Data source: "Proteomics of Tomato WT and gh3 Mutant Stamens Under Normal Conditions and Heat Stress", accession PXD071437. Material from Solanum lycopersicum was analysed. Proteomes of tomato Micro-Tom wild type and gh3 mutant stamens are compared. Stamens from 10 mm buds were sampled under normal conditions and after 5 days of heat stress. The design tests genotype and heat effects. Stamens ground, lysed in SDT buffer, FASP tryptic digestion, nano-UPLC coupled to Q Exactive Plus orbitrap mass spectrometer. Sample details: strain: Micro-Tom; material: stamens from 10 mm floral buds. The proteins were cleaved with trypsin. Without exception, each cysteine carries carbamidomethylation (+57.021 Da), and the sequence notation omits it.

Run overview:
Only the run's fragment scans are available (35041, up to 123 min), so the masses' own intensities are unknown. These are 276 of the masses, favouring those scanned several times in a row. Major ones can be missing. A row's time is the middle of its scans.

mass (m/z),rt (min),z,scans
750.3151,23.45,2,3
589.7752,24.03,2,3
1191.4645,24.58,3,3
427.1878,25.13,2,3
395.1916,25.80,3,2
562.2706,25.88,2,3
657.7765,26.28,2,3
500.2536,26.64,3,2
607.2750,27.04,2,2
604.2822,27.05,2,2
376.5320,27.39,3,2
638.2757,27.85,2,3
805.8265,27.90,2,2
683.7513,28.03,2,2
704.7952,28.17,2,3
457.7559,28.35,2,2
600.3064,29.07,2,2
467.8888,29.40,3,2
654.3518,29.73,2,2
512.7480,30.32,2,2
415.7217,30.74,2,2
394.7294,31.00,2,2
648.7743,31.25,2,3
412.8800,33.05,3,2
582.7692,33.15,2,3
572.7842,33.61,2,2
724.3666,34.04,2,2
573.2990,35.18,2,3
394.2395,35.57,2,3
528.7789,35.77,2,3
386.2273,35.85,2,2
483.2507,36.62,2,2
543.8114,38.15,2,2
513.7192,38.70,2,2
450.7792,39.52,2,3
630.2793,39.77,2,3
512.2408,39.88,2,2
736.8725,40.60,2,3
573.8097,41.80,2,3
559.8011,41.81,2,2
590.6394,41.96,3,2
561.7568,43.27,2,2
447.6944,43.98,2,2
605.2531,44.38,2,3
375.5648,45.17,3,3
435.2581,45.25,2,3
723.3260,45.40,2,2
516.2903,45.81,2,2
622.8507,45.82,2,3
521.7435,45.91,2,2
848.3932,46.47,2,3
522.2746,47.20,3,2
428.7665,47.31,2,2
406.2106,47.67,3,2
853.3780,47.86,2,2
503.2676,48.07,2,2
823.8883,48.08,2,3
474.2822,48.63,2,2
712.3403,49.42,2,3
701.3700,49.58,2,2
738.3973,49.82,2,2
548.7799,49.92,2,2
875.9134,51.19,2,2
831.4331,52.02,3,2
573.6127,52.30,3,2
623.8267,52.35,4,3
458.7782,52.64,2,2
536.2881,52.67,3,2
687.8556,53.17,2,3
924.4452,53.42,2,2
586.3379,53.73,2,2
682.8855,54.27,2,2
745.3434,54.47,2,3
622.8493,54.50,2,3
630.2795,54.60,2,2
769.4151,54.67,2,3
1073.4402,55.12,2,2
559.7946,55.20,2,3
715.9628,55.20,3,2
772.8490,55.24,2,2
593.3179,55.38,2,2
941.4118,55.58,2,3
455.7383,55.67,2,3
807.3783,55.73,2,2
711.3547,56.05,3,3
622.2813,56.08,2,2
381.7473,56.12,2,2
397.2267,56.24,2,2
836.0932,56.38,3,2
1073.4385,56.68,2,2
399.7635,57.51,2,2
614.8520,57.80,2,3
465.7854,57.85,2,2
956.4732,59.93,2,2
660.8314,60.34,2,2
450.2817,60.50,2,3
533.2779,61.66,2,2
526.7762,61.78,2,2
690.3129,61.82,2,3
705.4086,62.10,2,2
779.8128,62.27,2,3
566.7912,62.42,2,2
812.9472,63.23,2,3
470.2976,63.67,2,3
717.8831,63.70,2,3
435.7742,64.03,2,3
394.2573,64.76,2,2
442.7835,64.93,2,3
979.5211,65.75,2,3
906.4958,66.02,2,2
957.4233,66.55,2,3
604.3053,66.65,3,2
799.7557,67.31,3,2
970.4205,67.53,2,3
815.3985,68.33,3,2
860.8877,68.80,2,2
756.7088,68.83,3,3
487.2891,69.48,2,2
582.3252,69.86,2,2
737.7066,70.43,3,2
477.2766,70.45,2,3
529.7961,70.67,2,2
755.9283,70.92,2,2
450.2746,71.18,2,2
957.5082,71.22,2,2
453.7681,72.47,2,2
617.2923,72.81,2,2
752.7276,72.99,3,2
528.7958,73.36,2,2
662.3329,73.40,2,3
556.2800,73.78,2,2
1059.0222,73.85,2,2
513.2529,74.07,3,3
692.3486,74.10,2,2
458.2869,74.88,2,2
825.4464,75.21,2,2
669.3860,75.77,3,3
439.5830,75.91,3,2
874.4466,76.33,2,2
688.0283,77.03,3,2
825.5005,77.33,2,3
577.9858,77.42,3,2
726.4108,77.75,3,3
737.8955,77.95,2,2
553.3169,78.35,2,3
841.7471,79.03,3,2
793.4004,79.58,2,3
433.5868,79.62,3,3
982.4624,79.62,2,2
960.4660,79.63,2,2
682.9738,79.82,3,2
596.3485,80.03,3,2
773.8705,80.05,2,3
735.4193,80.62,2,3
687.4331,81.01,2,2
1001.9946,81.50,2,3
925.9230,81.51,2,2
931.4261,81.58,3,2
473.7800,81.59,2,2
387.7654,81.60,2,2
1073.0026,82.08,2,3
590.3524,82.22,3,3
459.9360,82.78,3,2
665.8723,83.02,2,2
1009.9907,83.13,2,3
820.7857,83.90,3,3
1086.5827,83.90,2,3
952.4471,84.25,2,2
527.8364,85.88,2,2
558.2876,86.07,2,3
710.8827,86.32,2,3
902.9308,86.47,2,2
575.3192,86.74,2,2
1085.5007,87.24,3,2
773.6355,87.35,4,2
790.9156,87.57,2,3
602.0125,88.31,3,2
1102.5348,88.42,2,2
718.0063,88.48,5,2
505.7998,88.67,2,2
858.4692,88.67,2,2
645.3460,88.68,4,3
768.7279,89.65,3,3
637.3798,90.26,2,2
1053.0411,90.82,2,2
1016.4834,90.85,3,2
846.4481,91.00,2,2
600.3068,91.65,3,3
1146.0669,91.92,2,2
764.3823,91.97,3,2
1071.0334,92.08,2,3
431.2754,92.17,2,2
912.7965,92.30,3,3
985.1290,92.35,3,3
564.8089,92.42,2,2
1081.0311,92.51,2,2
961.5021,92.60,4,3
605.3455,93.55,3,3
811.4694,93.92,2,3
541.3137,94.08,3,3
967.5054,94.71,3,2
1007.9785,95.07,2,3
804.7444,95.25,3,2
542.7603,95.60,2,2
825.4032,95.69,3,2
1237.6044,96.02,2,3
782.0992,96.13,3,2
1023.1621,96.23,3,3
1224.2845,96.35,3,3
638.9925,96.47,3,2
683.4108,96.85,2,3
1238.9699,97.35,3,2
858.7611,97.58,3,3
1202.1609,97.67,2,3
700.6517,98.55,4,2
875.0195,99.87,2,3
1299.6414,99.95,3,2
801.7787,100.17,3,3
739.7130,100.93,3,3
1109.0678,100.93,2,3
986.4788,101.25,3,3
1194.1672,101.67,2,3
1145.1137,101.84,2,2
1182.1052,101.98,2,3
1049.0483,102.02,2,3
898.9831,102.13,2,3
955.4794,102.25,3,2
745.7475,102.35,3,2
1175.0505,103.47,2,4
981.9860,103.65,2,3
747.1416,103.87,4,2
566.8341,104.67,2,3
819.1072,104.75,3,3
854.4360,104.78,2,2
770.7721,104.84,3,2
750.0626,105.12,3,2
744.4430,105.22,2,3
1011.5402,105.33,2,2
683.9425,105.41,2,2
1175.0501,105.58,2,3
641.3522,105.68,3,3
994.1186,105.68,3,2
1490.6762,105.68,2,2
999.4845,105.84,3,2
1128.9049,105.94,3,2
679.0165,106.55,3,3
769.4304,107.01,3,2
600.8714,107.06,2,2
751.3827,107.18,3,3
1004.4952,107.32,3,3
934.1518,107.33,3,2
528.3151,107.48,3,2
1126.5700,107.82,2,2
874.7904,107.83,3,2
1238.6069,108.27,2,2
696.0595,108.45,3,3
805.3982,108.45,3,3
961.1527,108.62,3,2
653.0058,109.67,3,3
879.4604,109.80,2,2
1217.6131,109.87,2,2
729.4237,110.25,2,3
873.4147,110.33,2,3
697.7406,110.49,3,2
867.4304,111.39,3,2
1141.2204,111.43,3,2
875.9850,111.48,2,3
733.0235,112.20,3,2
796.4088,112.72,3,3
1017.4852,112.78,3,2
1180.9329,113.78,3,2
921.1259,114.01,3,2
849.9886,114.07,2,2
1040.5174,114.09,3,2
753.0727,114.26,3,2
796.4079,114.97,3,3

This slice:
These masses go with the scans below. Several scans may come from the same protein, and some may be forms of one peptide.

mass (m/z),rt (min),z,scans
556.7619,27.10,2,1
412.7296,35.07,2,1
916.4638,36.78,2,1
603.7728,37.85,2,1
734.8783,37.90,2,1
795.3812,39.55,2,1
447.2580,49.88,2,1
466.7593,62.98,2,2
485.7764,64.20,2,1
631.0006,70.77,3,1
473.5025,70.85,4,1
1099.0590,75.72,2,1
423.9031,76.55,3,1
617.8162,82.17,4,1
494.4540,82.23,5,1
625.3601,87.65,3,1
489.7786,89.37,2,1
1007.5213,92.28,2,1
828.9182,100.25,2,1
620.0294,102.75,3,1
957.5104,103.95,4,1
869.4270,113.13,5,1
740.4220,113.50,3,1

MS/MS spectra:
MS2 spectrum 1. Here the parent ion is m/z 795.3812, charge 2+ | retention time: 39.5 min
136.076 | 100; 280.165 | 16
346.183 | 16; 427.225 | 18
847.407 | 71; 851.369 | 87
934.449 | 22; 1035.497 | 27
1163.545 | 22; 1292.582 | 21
Fragment annotation: 847.407 -> y8; 934.449 -> y9 +S; 1035.497 -> y10 +T; 1163.545 -> y11 +Q; 1292.582 -> y12 +E; 427.225 -> b4; 280.165 -> b3-H2O
Best hit: SPLEQTSPAVASSCR
Posterior probability: 0.90

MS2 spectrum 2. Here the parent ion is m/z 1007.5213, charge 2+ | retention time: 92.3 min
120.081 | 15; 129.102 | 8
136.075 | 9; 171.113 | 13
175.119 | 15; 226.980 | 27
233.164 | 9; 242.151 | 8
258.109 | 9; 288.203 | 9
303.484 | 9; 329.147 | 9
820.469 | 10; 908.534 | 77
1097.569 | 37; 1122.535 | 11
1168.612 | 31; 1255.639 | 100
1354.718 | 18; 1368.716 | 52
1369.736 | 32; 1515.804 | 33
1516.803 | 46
Fragment annotation: 175.119 -> y1 +R; 288.203 -> y2 +L; 820.469 -> y7; 1097.569 -> y9 +NY; 1168.612 -> y10 +A; 1255.639 -> y11 +S; 1368.716 -> y12 +I; 1515.804 -> y13 +F; 171.113 -> b2 +VA; 242.151 -> b3 +A; 258.109 -> int. EQ; 329.147 -> int. AEQ; 120.081 -> imm(F); 136.075 -> imm(Y); 1516.803 -> y13 isotope
Best hit: VAAEQFISANYSNFAILR
Posterior probability: 0.99

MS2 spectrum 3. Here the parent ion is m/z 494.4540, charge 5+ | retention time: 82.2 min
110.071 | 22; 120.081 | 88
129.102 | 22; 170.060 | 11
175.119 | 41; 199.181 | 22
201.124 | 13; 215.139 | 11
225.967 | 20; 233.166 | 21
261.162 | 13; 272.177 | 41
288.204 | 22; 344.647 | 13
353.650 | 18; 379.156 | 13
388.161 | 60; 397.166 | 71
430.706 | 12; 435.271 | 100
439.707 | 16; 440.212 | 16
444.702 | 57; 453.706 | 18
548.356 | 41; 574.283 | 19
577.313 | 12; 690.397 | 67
Fragment annotation: 175.119 -> y1 +R; 288.204 -> y2 +L; 435.271 -> y3 +F; 548.356 -> y4 +L; 353.650 -> b7++; 397.166 -> b8++ +S; 453.706 -> b9++ +I; 574.283 -> b16+++; 344.647 -> b7-H2O++; 388.161 -> b8-H2O++; 444.702 -> b9-H2O++; 201.124 -> int. SI; 215.139 -> int. IT; 233.166 -> int. LF-CO; 261.162 -> int. LF; 110.071 -> imm(H); 120.081 -> imm(F)
Best hit: HGSAHTDSIITEDKEVAELFLR
Posterior probability: 0.90

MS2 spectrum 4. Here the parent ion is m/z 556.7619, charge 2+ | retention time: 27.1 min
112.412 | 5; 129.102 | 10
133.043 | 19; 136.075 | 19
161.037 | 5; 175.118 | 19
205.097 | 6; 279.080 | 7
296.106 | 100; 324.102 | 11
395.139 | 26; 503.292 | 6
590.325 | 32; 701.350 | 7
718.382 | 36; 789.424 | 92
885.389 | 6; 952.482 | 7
Fragment annotation: -
Best hit: unknown

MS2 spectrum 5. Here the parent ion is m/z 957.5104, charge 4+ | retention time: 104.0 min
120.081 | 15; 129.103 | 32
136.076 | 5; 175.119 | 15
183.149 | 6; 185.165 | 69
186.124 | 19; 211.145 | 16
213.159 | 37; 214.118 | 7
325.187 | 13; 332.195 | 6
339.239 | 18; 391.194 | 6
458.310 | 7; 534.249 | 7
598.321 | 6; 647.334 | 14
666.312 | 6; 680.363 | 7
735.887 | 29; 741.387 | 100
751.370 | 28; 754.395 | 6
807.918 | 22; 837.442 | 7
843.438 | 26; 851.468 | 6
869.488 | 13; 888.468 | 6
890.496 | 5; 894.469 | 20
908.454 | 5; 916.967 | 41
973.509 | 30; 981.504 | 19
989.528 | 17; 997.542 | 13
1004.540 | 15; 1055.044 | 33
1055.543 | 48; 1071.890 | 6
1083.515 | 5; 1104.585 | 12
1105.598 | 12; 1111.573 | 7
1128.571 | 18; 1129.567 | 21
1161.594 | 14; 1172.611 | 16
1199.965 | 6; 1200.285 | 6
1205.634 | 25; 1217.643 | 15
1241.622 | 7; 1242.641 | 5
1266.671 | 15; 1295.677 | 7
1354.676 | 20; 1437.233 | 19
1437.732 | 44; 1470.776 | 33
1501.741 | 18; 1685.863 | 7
Fragment annotation: 175.119 -> y1 +R; 391.194 -> y3 +SE; 741.387 -> y7; 869.488 -> y8 +K; 997.542 -> y9 +Q; 1111.573 -> y10 +N; 1354.676 -> y12 +NE; 1501.741 -> y13 +F; 751.370 -> y13++; 807.918 -> y14++ +L; 1685.863 -> y15 +A; 843.438 -> y15++; 916.967 -> y16++ +F; 973.509 -> y17++ +L; 1055.044 -> y18++ +Y; 1104.585 -> y19++ +V; 1161.594 -> y20++ +N; 1266.671 -> y22++ +PL; 1437.233 -> y25++ +PDE; 1205.634 -> y33+++; 213.159 -> b2 +VL; 1295.677 -> b13; 851.468 -> y8-H2O; 908.454 -> y16-NH3++; 598.321 -> b7-H2O; 989.528 -> b19-NH3++; 1470.776 -> b27-H2O++; 185.165 -> a2; 183.149 -> int. PL-CO; 186.124 -> int. NV-CO; 211.145 -> int. PL; 214.118 -> int. NV; 325.187 -> int. PLN; 332.195 -> int. LFA; 339.239 -> int. PLK; 666.312 -> int. PDEPLN; 680.363 -> int. PLKPDE; 120.081 -> imm(F); 136.076 -> imm(Y); 1055.543 -> y18++ isotope; 1437.732 -> y25++ isotope
Best hit: VLTGSGTPLKPDEPLNVYLFALFNENQKPGPVSER
Posterior probability: 0.99

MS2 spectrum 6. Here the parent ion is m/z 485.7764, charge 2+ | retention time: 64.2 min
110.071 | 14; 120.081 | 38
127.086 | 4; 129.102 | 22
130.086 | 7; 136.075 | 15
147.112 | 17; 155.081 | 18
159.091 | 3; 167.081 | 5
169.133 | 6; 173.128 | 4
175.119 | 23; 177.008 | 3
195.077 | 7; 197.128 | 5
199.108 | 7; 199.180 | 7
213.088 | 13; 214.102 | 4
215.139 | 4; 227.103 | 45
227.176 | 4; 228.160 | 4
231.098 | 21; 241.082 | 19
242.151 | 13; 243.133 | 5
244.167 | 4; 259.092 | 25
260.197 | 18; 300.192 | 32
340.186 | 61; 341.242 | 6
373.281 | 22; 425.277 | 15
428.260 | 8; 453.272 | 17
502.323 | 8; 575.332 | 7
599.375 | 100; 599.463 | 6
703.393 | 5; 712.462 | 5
Fragment annotation: 147.112 -> y1 +K; 260.197 -> y2 +L; 373.281 -> y3 +L; 502.323 -> y4 +E; 599.375 -> y5 +P; 300.192 -> y5++; 712.462 -> y6 +I; 259.092 -> b2 +EE; 129.102 -> y1-H2O; 130.086 -> y1-NH3; 241.082 -> b2-H2O; 231.098 -> a2; 199.108 -> int. PE-CO; 199.180 -> int. LL-CO; 215.139 -> int. EI-CO; 227.103 -> int. PE; 227.176 -> int. LL; 243.133 -> int. EI; 340.186 -> int. EIP; 453.272 -> int. IPEL
Best hit: EEIPELLK
Posterior probability: 0.99

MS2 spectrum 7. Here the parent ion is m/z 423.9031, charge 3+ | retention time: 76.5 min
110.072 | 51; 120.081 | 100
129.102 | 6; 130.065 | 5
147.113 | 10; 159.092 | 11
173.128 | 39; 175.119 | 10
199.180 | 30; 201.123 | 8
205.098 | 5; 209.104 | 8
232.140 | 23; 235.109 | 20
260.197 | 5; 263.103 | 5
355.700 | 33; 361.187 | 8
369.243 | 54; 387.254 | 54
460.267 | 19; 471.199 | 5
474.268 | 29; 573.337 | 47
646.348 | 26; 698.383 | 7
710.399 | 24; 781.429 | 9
Fragment annotation: 175.119 -> y1 +R; 232.140 -> y2 +G; 361.187 -> y3 +E; 474.268 -> y4 +I; 573.337 -> y5 +V; 710.399 -> y6 +H; 355.700 -> y6++; 781.429 -> y7 +A; 199.180 -> a2; 209.104 -> int. AH; 235.109 -> int. DF-CO; 263.103 -> int. DF; 471.199 -> int. DFAH; 110.072 -> imm(H); 120.081 -> imm(F)
Best hit: LIDFAHVIEGR
Posterior probability: 0.99

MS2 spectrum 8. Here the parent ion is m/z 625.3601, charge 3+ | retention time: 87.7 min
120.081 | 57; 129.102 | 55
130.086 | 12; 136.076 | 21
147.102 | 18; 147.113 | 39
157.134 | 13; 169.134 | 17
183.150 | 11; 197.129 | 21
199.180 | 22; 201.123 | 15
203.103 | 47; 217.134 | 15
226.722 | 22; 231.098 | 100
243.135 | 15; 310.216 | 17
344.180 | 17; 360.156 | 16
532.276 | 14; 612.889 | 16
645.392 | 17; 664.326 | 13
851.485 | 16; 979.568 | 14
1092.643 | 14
Fragment annotation: 147.113 -> y1 +K; 851.485 -> y7; 979.568 -> y8 +K; 1092.643 -> y9 +I; 231.098 -> b2 +TE; 344.180 -> b3 +L; 129.102 -> y1-H2O; 130.086 -> y1-NH3; 203.103 -> a2; 169.134 -> int. PV-CO; 197.129 -> int. PV; 201.123 -> int. LS; 243.135 -> int. EL; 120.081 -> imm(F)
Best hit: TELIEPVIKPM(ox)LSFLK
Posterior probability: 0.90

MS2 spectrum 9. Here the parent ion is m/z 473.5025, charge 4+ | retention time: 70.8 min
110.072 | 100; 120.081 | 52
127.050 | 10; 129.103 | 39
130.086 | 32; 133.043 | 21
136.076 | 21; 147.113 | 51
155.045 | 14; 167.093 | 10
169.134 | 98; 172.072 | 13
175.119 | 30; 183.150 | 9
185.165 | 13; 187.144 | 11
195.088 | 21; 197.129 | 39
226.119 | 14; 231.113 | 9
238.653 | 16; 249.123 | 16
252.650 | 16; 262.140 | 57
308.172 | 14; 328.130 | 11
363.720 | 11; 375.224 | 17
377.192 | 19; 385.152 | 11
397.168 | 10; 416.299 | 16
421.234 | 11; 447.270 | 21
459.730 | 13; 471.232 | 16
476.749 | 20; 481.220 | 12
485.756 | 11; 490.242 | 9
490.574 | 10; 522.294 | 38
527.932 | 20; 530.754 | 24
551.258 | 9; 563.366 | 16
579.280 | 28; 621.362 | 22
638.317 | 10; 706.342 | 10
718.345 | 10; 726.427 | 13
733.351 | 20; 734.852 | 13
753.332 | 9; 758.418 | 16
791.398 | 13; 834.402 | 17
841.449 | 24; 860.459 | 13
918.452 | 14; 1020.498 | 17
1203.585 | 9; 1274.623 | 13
Fragment annotation: 147.113 -> y1 +K; 262.140 -> y2 +D; 375.224 -> y3 +I; 522.294 -> y4 +F; 621.362 -> y5 +V; 758.418 -> y6 +H; 918.452 -> y7 +C; 459.730 -> y7++; 1203.585 -> y10 +DGI; 1274.623 -> y11 +A; 706.342 -> y12++ +H; 471.232 -> y12+++; 734.852 -> y13++ +G; 490.242 -> y13+++; 791.398 -> y14++ +L; 527.932 -> y14+++; 860.459 -> b9; 129.103 -> y1-H2O; 130.086 -> y1-NH3; 183.150 -> a2; 167.093 -> int. GH-CO; 169.134 -> int. PV-CO; 195.088 -> int. GH; 197.129 -> int. PV; 308.172 -> int. LGH; 397.168 -> int. CHV; 110.072 -> imm(H); 120.081 -> imm(F); 133.043 -> imm(C(cam)); 490.574 -> y13+++ isotope
Best hit: IPVLGHADGICHVFIDK
Posterior probability: 0.99

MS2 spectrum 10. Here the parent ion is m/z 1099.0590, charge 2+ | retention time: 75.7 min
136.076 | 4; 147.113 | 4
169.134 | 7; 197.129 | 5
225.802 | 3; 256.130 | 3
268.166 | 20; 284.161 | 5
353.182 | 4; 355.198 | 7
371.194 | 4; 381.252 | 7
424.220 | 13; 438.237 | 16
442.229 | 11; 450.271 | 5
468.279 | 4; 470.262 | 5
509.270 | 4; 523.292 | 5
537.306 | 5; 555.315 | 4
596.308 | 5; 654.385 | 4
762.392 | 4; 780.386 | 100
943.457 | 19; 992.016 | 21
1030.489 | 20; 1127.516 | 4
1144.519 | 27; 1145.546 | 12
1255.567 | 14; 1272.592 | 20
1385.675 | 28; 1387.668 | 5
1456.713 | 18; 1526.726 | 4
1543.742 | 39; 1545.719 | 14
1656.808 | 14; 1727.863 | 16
Fragment annotation: 147.113 -> y1 +K; 438.237 -> y4 +GSF; 509.270 -> y5 +A; 596.308 -> y6 +S; 780.386 -> y8 +PS; 943.457 -> y9 +Y; 1030.489 -> y10 +S; 1144.519 -> y11 +N; 1272.592 -> y12 +Q; 1385.675 -> y13 +L; 1456.713 -> y14 +A; 1543.742 -> y15 +S; 1727.863 -> y17 +AL; 371.194 -> b4; 470.262 -> b5 +V; 654.385 -> b7 +AL; 1127.516 -> y11-NH3; 1255.567 -> y12-NH3; 1526.726 -> y15-NH3; 256.130 -> b3-H2O; 353.182 -> b4-H2O; 523.292 -> b6-H2O; 169.134 -> int. PV-CO; 197.129 -> int. PV; 268.166 -> int. PVA; 284.161 -> int. SPV; 355.198 -> int. SPVA; 381.252 -> int. PVAL; 136.076 -> imm(Y)
Best hit: VSSPVALSALQNSYPSSAGSFK
Posterior probability: 0.99

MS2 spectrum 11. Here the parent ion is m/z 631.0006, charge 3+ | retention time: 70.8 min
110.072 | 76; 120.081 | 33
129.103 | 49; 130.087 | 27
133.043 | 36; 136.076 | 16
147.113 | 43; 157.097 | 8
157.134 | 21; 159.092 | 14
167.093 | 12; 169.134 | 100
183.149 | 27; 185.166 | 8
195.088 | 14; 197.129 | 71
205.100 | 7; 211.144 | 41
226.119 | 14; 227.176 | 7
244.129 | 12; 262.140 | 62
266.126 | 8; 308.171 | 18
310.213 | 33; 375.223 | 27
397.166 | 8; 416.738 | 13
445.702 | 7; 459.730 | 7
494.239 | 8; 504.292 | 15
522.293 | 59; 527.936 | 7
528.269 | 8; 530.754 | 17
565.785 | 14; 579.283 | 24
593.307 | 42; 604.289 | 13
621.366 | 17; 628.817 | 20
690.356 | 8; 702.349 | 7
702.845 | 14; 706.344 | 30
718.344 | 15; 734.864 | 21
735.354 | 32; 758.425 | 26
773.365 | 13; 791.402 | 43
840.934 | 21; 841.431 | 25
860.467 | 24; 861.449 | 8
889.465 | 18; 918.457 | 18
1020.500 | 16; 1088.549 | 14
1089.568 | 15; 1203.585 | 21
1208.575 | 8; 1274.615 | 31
The same neutral mass as scan 9, at another charge and at about the same time. Shared peaks include that scan's y7, y7++, y10, y11, y12++, y13++, y14++ and y14+++.
Fragment annotation: 147.113 -> y1 +K; 262.140 -> y2 +D; 375.223 -> y3 +I; 522.293 -> y4 +F; 621.366 -> y5 +V; 758.425 -> y6 +H; 918.457 -> y7 +C; 459.730 -> y7++; 1088.549 -> y9 +GI; 1203.585 -> y10 +D; 1274.615 -> y11 +A; 706.344 -> y12++ +H; 734.864 -> y13++ +G; 791.402 -> y14++ +L; 527.936 -> y14+++; 840.934 -> y15++ +V; 889.465 -> y16++ +P; 593.307 -> y16+++; 211.144 -> b2 +IP; 310.213 -> b3 +V; 860.467 -> b9; 129.103 -> y1-H2O; 130.087 -> y1-NH3; 244.129 -> y2-H2O; 628.817 -> y11-H2O++; 183.149 -> a2; 167.093 -> int. GH-CO; 169.134 -> int. PV-CO; 195.088 -> int. GH; 197.129 -> int. PV; 266.126 -> int. GHA; 308.171 -> int. LGH; 397.166 -> int. CHV; 504.292 -> int. PVLGH; 110.072 -> imm(H); 120.081 -> imm(F); 133.043 -> imm(C(cam)); 528.269 -> y14+++ isotope; 841.431 -> y15++ isotope
Best hit: IPVLGHADGICHVFIDK
Posterior probability: 0.99

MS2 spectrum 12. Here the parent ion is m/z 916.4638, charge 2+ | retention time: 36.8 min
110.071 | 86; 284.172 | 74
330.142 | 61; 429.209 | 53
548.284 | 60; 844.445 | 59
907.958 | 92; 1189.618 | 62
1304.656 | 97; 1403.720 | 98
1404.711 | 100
Fragment annotation: 284.172 -> y2 +HK; 548.284 -> y4 +YT; 1189.618 -> y10; 1304.656 -> y11 +D; 1403.720 -> y12 +V; 844.445 -> y15++ +GQV; 330.142 -> b4; 429.209 -> b5 +V; 907.958 -> precursor-NH3++; 110.071 -> imm(H); 1404.711 -> y12 isotope
Best hit: GSGQVVDGDKEIVYTHK
Posterior probability: 0.90

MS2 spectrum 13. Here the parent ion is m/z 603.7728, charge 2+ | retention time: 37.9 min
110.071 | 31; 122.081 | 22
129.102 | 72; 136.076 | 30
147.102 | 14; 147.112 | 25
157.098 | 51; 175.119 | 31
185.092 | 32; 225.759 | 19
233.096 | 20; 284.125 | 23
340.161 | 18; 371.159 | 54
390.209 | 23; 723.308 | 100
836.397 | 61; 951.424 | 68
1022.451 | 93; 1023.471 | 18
Fragment annotation: 175.119 -> y1 +R; 390.209 -> y3 +TN; 723.308 -> y6 +SMD; 836.397 -> y7 +I; 951.424 -> y8 +D; 1022.451 -> y9 +A; 185.092 -> b2 +SP; 371.159 -> b4 +AD; 157.098 -> a2; 284.125 -> int. PAD
Best hit: SPADISMDTNR
Posterior probability: 0.99

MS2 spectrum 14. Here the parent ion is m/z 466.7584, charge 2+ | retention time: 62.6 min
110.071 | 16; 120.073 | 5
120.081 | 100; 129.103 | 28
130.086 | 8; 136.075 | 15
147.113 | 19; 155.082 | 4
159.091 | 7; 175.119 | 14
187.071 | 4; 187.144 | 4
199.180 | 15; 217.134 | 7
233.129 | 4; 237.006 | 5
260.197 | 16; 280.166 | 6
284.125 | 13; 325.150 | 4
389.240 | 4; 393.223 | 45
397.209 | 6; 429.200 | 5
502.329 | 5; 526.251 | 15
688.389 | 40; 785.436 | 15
Fragment annotation: 147.113 -> y1 +K; 260.197 -> y2 +L; 389.240 -> y3 +E; 502.329 -> y4 +L; 688.389 -> y6 +GE; 785.436 -> y7 +P; 393.223 -> y7++; 129.103 -> y1-H2O; 130.086 -> y1-NH3; 217.134 -> a2; 155.082 -> int. PG; 187.071 -> int. GE; 284.125 -> int. PGE; 397.209 -> int. PGEL; 429.200 -> int. GELE; 526.251 -> int. PGELE; 120.081 -> imm(F)
Best hit: FPGELELK
Posterior probability: 0.99

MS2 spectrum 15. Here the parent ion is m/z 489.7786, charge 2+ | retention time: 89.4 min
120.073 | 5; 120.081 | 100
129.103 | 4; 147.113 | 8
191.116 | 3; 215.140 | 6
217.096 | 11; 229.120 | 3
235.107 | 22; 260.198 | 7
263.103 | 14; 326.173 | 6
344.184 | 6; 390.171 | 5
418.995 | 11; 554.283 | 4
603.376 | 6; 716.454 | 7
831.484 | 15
Fragment annotation: 147.113 -> y1 +K; 260.198 -> y2 +L; 603.376 -> y5 +ETL; 716.454 -> y6 +L; 831.484 -> y7 +D; 263.103 -> b2 +FD; 129.103 -> y1-H2O; 235.107 -> a2; 215.140 -> int. TL; 229.120 -> int. DL; 326.173 -> int. LET-H2O; 344.184 -> int. LET; 120.081 -> imm(F)
Best hit: FDLETLLK
Posterior probability: 0.99

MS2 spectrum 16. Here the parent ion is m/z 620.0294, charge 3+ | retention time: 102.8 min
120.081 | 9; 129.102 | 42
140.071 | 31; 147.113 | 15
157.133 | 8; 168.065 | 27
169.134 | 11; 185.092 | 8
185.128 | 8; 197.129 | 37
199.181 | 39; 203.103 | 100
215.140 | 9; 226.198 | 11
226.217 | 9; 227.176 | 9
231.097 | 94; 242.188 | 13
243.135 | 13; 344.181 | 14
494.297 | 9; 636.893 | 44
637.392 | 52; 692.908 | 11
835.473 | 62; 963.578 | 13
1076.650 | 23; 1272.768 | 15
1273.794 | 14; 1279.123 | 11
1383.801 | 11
Compared with scan 8, the neutral mass is about 15.99 Da lighter. The peaks in common include scan 8's b2, b3 and y1. Shifted by that mass: that scan's y8 to 963.578, y9 to 1076.650.
Fragment annotation: 147.113 -> y1 +K; 494.297 -> y4 +SFL; 835.473 -> y7 +PML; 963.578 -> y8 +K; 1076.650 -> y9 +I; 1272.768 -> y11 +PV; 636.893 -> y11++; 231.097 -> b2 +TE; 344.181 -> b3 +L; 129.102 -> y1-H2O; 242.188 -> y2-H2O; 1383.801 -> y12-H2O; 692.908 -> y12-NH3++; 203.103 -> a2; 169.134 -> int. PV-CO; 197.129 -> int. PV; 199.181 -> int. LI-CO; 215.140 -> int. EL-CO; 227.176 -> int. LI; 243.135 -> int. EL; 120.081 -> imm(F); 637.392 -> y11++ isotope
Best hit: TELIEPVIKPMLSFLK
Posterior probability: 0.99

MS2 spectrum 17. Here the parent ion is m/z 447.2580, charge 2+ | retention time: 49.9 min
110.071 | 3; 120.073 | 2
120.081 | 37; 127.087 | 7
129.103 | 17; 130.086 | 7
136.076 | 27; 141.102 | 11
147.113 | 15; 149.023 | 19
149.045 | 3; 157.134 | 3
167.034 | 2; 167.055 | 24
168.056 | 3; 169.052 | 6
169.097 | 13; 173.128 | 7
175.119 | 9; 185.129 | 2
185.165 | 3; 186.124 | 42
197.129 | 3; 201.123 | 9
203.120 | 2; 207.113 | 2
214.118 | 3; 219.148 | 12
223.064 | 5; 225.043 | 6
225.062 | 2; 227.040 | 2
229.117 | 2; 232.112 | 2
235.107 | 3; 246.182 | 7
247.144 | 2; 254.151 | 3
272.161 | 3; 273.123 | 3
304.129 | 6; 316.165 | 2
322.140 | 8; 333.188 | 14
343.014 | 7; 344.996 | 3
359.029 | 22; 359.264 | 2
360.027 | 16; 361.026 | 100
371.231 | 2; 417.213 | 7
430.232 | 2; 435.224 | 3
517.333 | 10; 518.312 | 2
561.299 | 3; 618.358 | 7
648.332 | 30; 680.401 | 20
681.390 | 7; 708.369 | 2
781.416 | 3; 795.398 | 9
Fragment annotation: 147.113 -> y1 +K; 246.182 -> y2 +V; 359.264 -> y3 +L; 517.333 -> y5 +AS; 680.401 -> y6 +Y; 214.118 -> b2 +NV; 648.332 -> b6; 129.103 -> y1-H2O; 130.086 -> y1-NH3; 186.124 -> a2; 254.151 -> int. ASL-H2O; 272.161 -> int. ASL; 304.129 -> int. YAS-H2O; 322.140 -> int. YAS; 371.231 -> int. ASLV; 435.224 -> int. YASL; 136.076 -> imm(Y)
Best hit: NVYASLVK
Posterior probability: 0.95

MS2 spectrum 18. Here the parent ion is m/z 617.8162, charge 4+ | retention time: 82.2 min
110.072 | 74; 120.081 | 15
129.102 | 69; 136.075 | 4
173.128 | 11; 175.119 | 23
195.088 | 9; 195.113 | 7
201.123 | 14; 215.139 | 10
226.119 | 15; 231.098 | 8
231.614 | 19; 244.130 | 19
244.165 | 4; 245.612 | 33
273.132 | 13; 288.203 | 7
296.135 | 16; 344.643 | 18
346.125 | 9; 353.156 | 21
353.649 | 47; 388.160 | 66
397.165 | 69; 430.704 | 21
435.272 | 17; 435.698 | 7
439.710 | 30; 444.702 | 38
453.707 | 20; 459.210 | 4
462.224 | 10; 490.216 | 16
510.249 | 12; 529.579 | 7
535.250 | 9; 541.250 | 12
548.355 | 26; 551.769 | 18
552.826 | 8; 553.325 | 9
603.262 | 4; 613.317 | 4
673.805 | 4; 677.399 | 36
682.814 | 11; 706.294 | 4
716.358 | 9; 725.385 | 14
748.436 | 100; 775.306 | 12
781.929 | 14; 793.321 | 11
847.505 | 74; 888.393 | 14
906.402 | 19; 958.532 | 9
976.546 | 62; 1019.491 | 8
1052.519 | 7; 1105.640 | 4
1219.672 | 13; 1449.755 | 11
The same neutral mass as scan 3, in a different charge state and at about the same time. The peaks in common include scan 3's b7++, b8++, b9++, y1, y2, y3 and y4.
Fragment annotation: 175.119 -> y1 +R; 288.203 -> y2 +L; 435.272 -> y3 +F; 548.355 -> y4 +L; 677.399 -> y5 +E; 748.436 -> y6 +A; 847.505 -> y7 +V; 976.546 -> y8 +E; 552.826 -> y9++ +K; 1219.672 -> y10 +D; 1449.755 -> y12 +TE; 725.385 -> y12++; 781.929 -> y13++ +I; 195.088 -> b2 +HG; 353.156 -> b4 +SA; 490.216 -> b5 +H; 245.612 -> b5++; 296.135 -> b6++ +T; 706.294 -> b7 +D; 353.649 -> b7++; 793.321 -> b8 +S; 397.165 -> b8++; 906.402 -> b9 +I; 453.707 -> b9++; 1019.491 -> b10 +I; 510.249 -> b10++; 682.814 -> b13++ +TED; 541.250 -> b15+++ +KE; 958.532 -> y8-H2O; 344.643 -> b7-H2O++; 775.306 -> b8-H2O; 388.160 -> b8-H2O++; 888.393 -> b9-H2O; 444.702 -> b9-H2O++; 551.769 -> b11-H2O++; 673.805 -> b13-H2O++; 462.224 -> a5; 613.317 -> precursor-H2O++++; 173.128 -> int. SI-CO; 201.123 -> int. SI; 215.139 -> int. IT; 231.098 -> int. TE; 244.130 -> int. DK; 346.125 -> int. TED; 459.210 -> int. ITED; 110.072 -> imm(H); 120.081 -> imm(F); 553.325 -> y9++ isotope
Best hit: HGSAHTDSIITEDKEVAELFLR
Posterior probability: 0.99

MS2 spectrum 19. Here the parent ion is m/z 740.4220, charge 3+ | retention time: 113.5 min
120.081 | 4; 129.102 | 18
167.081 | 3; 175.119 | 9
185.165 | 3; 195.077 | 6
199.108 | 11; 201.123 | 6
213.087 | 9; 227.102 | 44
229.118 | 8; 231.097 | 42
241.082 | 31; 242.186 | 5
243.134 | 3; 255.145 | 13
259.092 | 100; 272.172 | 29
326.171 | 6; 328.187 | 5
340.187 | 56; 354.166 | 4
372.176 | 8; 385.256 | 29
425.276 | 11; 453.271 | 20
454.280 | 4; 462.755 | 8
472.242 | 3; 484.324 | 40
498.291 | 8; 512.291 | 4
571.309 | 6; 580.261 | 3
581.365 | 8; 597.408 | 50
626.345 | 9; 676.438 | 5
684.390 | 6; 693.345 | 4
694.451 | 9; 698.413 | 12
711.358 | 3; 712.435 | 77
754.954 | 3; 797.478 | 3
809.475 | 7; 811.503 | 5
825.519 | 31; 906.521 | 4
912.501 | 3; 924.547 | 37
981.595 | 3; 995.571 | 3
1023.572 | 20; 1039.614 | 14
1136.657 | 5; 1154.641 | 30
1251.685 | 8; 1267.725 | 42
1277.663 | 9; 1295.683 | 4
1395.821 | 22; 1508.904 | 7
Against scan 6, this peptide measures about 1248.71 Da heavier. The peaks in common include scan 6's b2. Moved by the same mass, divided by the ion's charge: that scan's y1 to 1395.821 (y12 here), y2 to 1508.904 (y13 here), y5++ to 924.547 (y16++ here).
Fragment annotation: 175.119 -> y1 +R; 272.172 -> y2 +P; 385.256 -> y3 +I; 484.324 -> y4 +V; 597.408 -> y5 +L; 712.435 -> y6 +D; 825.519 -> y7 +I; 1039.614 -> y9 +DV; 1154.641 -> y10 +D; 1267.725 -> y11 +L; 1395.821 -> y12 +K; 698.413 -> y12++; 1508.904 -> y13 +L; 754.954 -> y13++; 811.503 -> y14++ +L; 924.547 -> y16++ +PE; 259.092 -> b2 +EE; 372.176 -> b3 +I; 711.358 -> b6 +PEL; 1295.683 -> b11; 255.145 -> y2-NH3; 454.280 -> y8-NH3++; 241.082 -> b2-H2O; 354.166 -> b3-H2O; 580.261 -> b5-H2O; 693.345 -> b6-H2O; 1277.663 -> b11-H2O; 231.097 -> a2; 199.108 -> int. PE-CO; 201.123 -> int. LD-CO; 227.102 -> int. PE; 229.118 -> int. LD; 242.186 -> int. LK; 243.134 -> int. EI; 328.187 -> int. DVI; 340.187 -> int. EIP; 453.271 -> int. IPEL; 472.242 -> int. KLDD; 581.365 -> int. PELLK; 694.451 -> int. PELLKL
Best hit: EEIPELLKLDDVIDLVIPR
Posterior probability: 0.99

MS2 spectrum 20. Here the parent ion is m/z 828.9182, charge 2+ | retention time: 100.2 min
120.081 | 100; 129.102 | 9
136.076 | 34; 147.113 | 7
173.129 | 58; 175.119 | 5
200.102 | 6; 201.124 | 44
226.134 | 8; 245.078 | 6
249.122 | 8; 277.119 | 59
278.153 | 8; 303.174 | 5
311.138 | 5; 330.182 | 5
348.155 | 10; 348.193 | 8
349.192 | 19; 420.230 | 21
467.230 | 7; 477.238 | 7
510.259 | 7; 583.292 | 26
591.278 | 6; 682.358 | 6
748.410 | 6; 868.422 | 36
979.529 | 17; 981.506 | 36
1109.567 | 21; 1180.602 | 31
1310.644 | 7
Fragment annotation: 147.113 -> y1 +K; 278.153 -> y2 +M; 349.192 -> y3 +A; 420.230 -> y4 +A; 583.292 -> y5 +Y; 682.358 -> y6 +V; 868.422 -> y8 +DA; 981.506 -> y9 +I; 1109.567 -> y10 +Q; 1180.602 -> y11 +A; 201.124 -> b2 +SL; 348.193 -> b3 +F; 477.238 -> b4 +E; 129.102 -> y1-H2O; 330.182 -> b3-H2O; 173.129 -> a2; 200.102 -> int. AQ; 249.122 -> int. FE-CO; 277.119 -> int. FE; 348.155 -> int. FEA; 120.081 -> imm(F); 136.076 -> imm(Y)
Best hit: SLFEAQIDAVYAAMK
Posterior probability: 0.99

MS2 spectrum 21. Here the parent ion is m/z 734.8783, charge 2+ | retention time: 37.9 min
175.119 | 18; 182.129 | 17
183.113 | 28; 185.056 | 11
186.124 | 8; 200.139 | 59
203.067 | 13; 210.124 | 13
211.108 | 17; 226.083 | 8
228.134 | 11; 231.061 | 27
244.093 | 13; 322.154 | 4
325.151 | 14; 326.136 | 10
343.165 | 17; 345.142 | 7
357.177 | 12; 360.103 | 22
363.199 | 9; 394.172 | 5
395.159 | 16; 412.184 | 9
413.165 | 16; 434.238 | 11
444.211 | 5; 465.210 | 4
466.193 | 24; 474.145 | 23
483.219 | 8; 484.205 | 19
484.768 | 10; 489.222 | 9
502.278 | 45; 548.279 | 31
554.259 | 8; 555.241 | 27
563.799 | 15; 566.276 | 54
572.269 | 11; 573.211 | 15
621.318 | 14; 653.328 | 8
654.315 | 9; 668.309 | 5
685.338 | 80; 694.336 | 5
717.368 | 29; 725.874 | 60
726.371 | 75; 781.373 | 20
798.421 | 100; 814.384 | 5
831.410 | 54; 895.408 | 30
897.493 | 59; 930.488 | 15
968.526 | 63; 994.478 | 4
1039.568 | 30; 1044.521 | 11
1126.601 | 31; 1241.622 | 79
Fragment annotation: 175.119 -> y1 +R; 363.199 -> y3 +ST; 434.238 -> y4 +A; 548.279 -> y5 +N; 685.338 -> y6 +H; 798.421 -> y7 +L; 897.493 -> y8 +V; 968.526 -> y9 +A; 484.768 -> y9++; 1039.568 -> y10 +A; 1126.601 -> y11 +S; 563.799 -> y11++; 1241.622 -> y12 +D; 621.318 -> y12++; 228.134 -> b2 +QV; 343.165 -> b3 +D; 572.269 -> b6 +SAA; 668.309 -> y6-NH3; 210.124 -> b2-H2O; 211.108 -> b2-NH3; 325.151 -> b3-H2O; 326.136 -> b3-NH3; 412.184 -> b4-H2O; 413.165 -> b4-NH3; 483.219 -> b5-H2O; 484.205 -> b5-NH3; 554.259 -> b6-H2O; 555.241 -> b6-NH3; 653.328 -> b7-H2O; 654.315 -> b7-NH3; 200.139 -> a2; 725.874 -> precursor-H2O++; 726.371 -> precursor-NH3++; 185.056 -> int. DS-H2O; 203.067 -> int. DS; 345.142 -> int. DSAA
Best hit: QVDSAAVLHNASTR
Posterior probability: 0.99
Probable co-eluting peptide: DDENVNSQPFM(ox)R, 2+, precursor 734.31. Ions: 231.061 -> b2; 322.154 -> y2; 360.103 -> b3; 474.145 -> b4; 566.276 -> y4; 573.211 -> b5; 694.336 -> y5; 895.408 -> y7; 994.478 -> y8

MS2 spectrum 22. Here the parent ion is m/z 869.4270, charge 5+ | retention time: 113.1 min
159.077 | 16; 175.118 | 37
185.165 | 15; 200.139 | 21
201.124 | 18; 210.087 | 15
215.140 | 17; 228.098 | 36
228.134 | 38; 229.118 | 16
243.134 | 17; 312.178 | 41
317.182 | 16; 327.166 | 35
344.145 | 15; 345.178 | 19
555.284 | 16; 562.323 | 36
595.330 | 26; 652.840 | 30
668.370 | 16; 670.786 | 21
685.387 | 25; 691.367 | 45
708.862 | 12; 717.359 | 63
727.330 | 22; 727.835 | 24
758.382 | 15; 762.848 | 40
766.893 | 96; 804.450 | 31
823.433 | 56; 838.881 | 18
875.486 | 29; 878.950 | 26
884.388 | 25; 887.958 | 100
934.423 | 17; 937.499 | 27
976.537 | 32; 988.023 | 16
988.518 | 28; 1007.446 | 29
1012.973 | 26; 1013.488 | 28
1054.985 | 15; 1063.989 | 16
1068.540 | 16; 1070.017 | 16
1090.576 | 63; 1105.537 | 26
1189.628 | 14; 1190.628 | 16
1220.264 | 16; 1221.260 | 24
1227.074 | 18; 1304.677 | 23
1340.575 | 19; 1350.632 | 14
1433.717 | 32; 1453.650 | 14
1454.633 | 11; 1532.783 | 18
Fragment annotation: 175.118 -> y1 +R; 312.178 -> y2 +H; 562.323 -> y4 +HI; 691.367 -> y5 +E; 804.450 -> y6 +I; 875.486 -> y7 +A; 976.537 -> y8 +T; 1090.576 -> y9 +N; 1189.628 -> y10 +V; 595.330 -> y10++; 1304.677 -> y11 +D; 652.840 -> y11++; 1433.717 -> y12 +E; 717.359 -> y12++; 1532.783 -> y13 +V; 766.893 -> y13++; 823.433 -> y14++ +I; 887.958 -> y15++ +E; 937.499 -> y16++ +V; 988.023 -> y17++ +T; 1220.264 -> y32+++; 159.077 -> b2 +AS; 345.178 -> b4 +SV; 685.387 -> b7 +LNI; 1012.973 -> b19++; 758.382 -> y13-NH3++; 878.950 -> y15-H2O++; 228.098 -> b3-H2O; 327.166 -> b4-H2O; 555.284 -> b6-NH3; 668.370 -> b7-NH3; 1227.074 -> b23-NH3++; 317.182 -> a4; 200.139 -> int. LN-CO; 201.124 -> int. TV; 215.140 -> int. EI-CO; 228.134 -> int. LN; 229.118 -> int. VE; 243.134 -> int. EI; 344.145 -> int. VED; 988.518 -> y17++ isotope; 1190.628 -> y10 isotope
Best hit: ASSVLNIPEANSFHHEYGALACTVEIVEDVNTAIEHIHR
Posterior probability: 0.99

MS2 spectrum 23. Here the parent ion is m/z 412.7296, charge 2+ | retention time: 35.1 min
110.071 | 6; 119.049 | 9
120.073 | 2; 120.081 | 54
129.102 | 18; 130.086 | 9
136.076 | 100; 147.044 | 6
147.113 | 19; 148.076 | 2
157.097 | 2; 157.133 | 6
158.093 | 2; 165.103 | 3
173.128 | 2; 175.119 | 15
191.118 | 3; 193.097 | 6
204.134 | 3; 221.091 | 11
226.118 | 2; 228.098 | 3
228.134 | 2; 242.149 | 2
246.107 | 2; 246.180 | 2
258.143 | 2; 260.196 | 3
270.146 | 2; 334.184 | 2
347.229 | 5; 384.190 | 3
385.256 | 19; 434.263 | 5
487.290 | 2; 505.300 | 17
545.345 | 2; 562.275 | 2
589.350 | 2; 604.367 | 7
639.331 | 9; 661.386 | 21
Fragment annotation: 147.113 -> y1 +K; 260.196 -> y2 +I; 347.229 -> y3 +S; 434.263 -> y4 +S; 505.300 -> y5 +A; 604.367 -> y6 +V; 661.386 -> y7 +G; 221.091 -> b2 +YG; 129.102 -> y1-H2O; 130.086 -> y1-NH3; 487.290 -> y5-H2O; 193.097 -> a2; 157.097 -> int. GV; 228.098 -> int. ASS-H2O; 228.134 -> int. GVA; 246.107 -> int. ASS; 258.143 -> int. VAS; 136.076 -> imm(Y)
Best hit: YGVASSIK
Posterior probability: 0.99

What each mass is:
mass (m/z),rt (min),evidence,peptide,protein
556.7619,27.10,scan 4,unlabelled,-
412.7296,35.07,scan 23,YGVASSIK,"glucan endo-1,3-beta-D-glucosidase (A0A3Q7J5D6)"
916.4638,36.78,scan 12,GSGQVVDGDKEIVYTHK,Delta-1-pyrroline-5-carboxylate synthase (A0A3Q7GTM3)
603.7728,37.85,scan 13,SPADISMDTNR,RmlD-like substrate binding domain-containing protein (A0A3Q7EL01)
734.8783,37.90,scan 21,QVDSAAVLHNASTR,Delta-1-pyrroline-5-carboxylate synthase (A0A3Q7GTM3)
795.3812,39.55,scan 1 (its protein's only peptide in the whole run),SPLEQTSPAVASSCR,Uncharacterized protein (A0A3Q7GWX3) (rests on one peptide)
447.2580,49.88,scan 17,NVYASLVK,"glucan endo-1,3-beta-D-glucosidase (A0A3Q7J5D6)"
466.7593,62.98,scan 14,FPGELELK,SelT-like protein (A0A3Q7HXN6)
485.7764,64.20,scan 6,EEIPELLK,Delta-1-pyrroline-5-carboxylate synthase (A0A3Q7GTM3)
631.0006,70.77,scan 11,IPVLGHADGICHVFIDK,Delta-1-pyrroline-5-carboxylate synthase (A0A3Q7GTM3)
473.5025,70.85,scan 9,IPVLGHADGICHVFIDK,Delta-1-pyrroline-5-carboxylate synthase (A0A3Q7GTM3)
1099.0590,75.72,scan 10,VSSPVALSALQNSYPSSAGSFK,"glucan endo-1,3-beta-D-glucosidase (A0A3Q7J5D6)"
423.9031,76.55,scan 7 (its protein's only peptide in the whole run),LIDFAHVIEGR,Inositol polyphosphate multikinase (A0A3Q7FS63) (rests on one peptide)
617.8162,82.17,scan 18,HGSAHTDSIITEDKEVAELFLR,Delta-1-pyrroline-5-carboxylate synthase (A0A3Q7GTM3)
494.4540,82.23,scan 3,HGSAHTDSIITEDKEVAELFLR,Delta-1-pyrroline-5-carboxylate synthase (A0A3Q7GTM3)
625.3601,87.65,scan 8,TELIEPVIKPM(ox)LSFLK,"glucan endo-1,3-beta-D-glucosidase (A0A3Q7J5D6)"
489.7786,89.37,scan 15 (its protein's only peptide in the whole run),FDLETLLK,Uncharacterized protein (A0A3Q7IZU3) (rests on one peptide)
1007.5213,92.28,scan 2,VAAEQFISANYSNFAILR,RmlD-like substrate binding domain-containing protein (A0A3Q7EL01)
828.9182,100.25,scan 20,SLFEAQIDAVYAAMK,"glucan endo-1,3-beta-D-glucosidase (A0A3Q7J5D6)"
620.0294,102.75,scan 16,TELIEPVIKPMLSFLK,"glucan endo-1,3-beta-D-glucosidase (A0A3Q7J5D6)"
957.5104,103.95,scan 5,VLTGSGTPLKPDEPLNVYLFALFNENQKPGPVSER,"glucan endo-1,3-beta-D-glucosidase (A0A3Q7J5D6)"
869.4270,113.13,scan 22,ASSVLNIPEANSFHHEYGALACTVEIVEDVNTAIEHIHR,Delta-1-pyrroline-5-carboxylate synthase (A0A3Q7GTM3)
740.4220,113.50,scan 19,EEIPELLKLDDVIDLVIPR,Delta-1-pyrroline-5-carboxylate synthase (A0A3Q7GTM3)

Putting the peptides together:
- Scans 2 and 13: 2 peptides of RmlD-like substrate binding domain-containing protein (LOC101260376, A0A3Q7EL01). These scans cover residues 157-174 and 286-296 of its 324 residues.
- Scans 3, 6, 9, 11, 12, 18, 19, 21 and 22: 7 peptides of Delta-1-pyrroline-5-carboxylate synthase (LOC101244293, A0A3Q7GTM3). These scans cover residues 472-490, 505-521, 581-655 and 695-711 of its 717 residues.
- Scans 5, 8, 10, 16, 17, 20 and 23: 6 peptides of glucan endo-1,3-beta-D-glucosidase (LOC101265618, A0A3Q7J5D6). These scans cover residues 136-189, 236-250 and 293-327 of its 480 residues.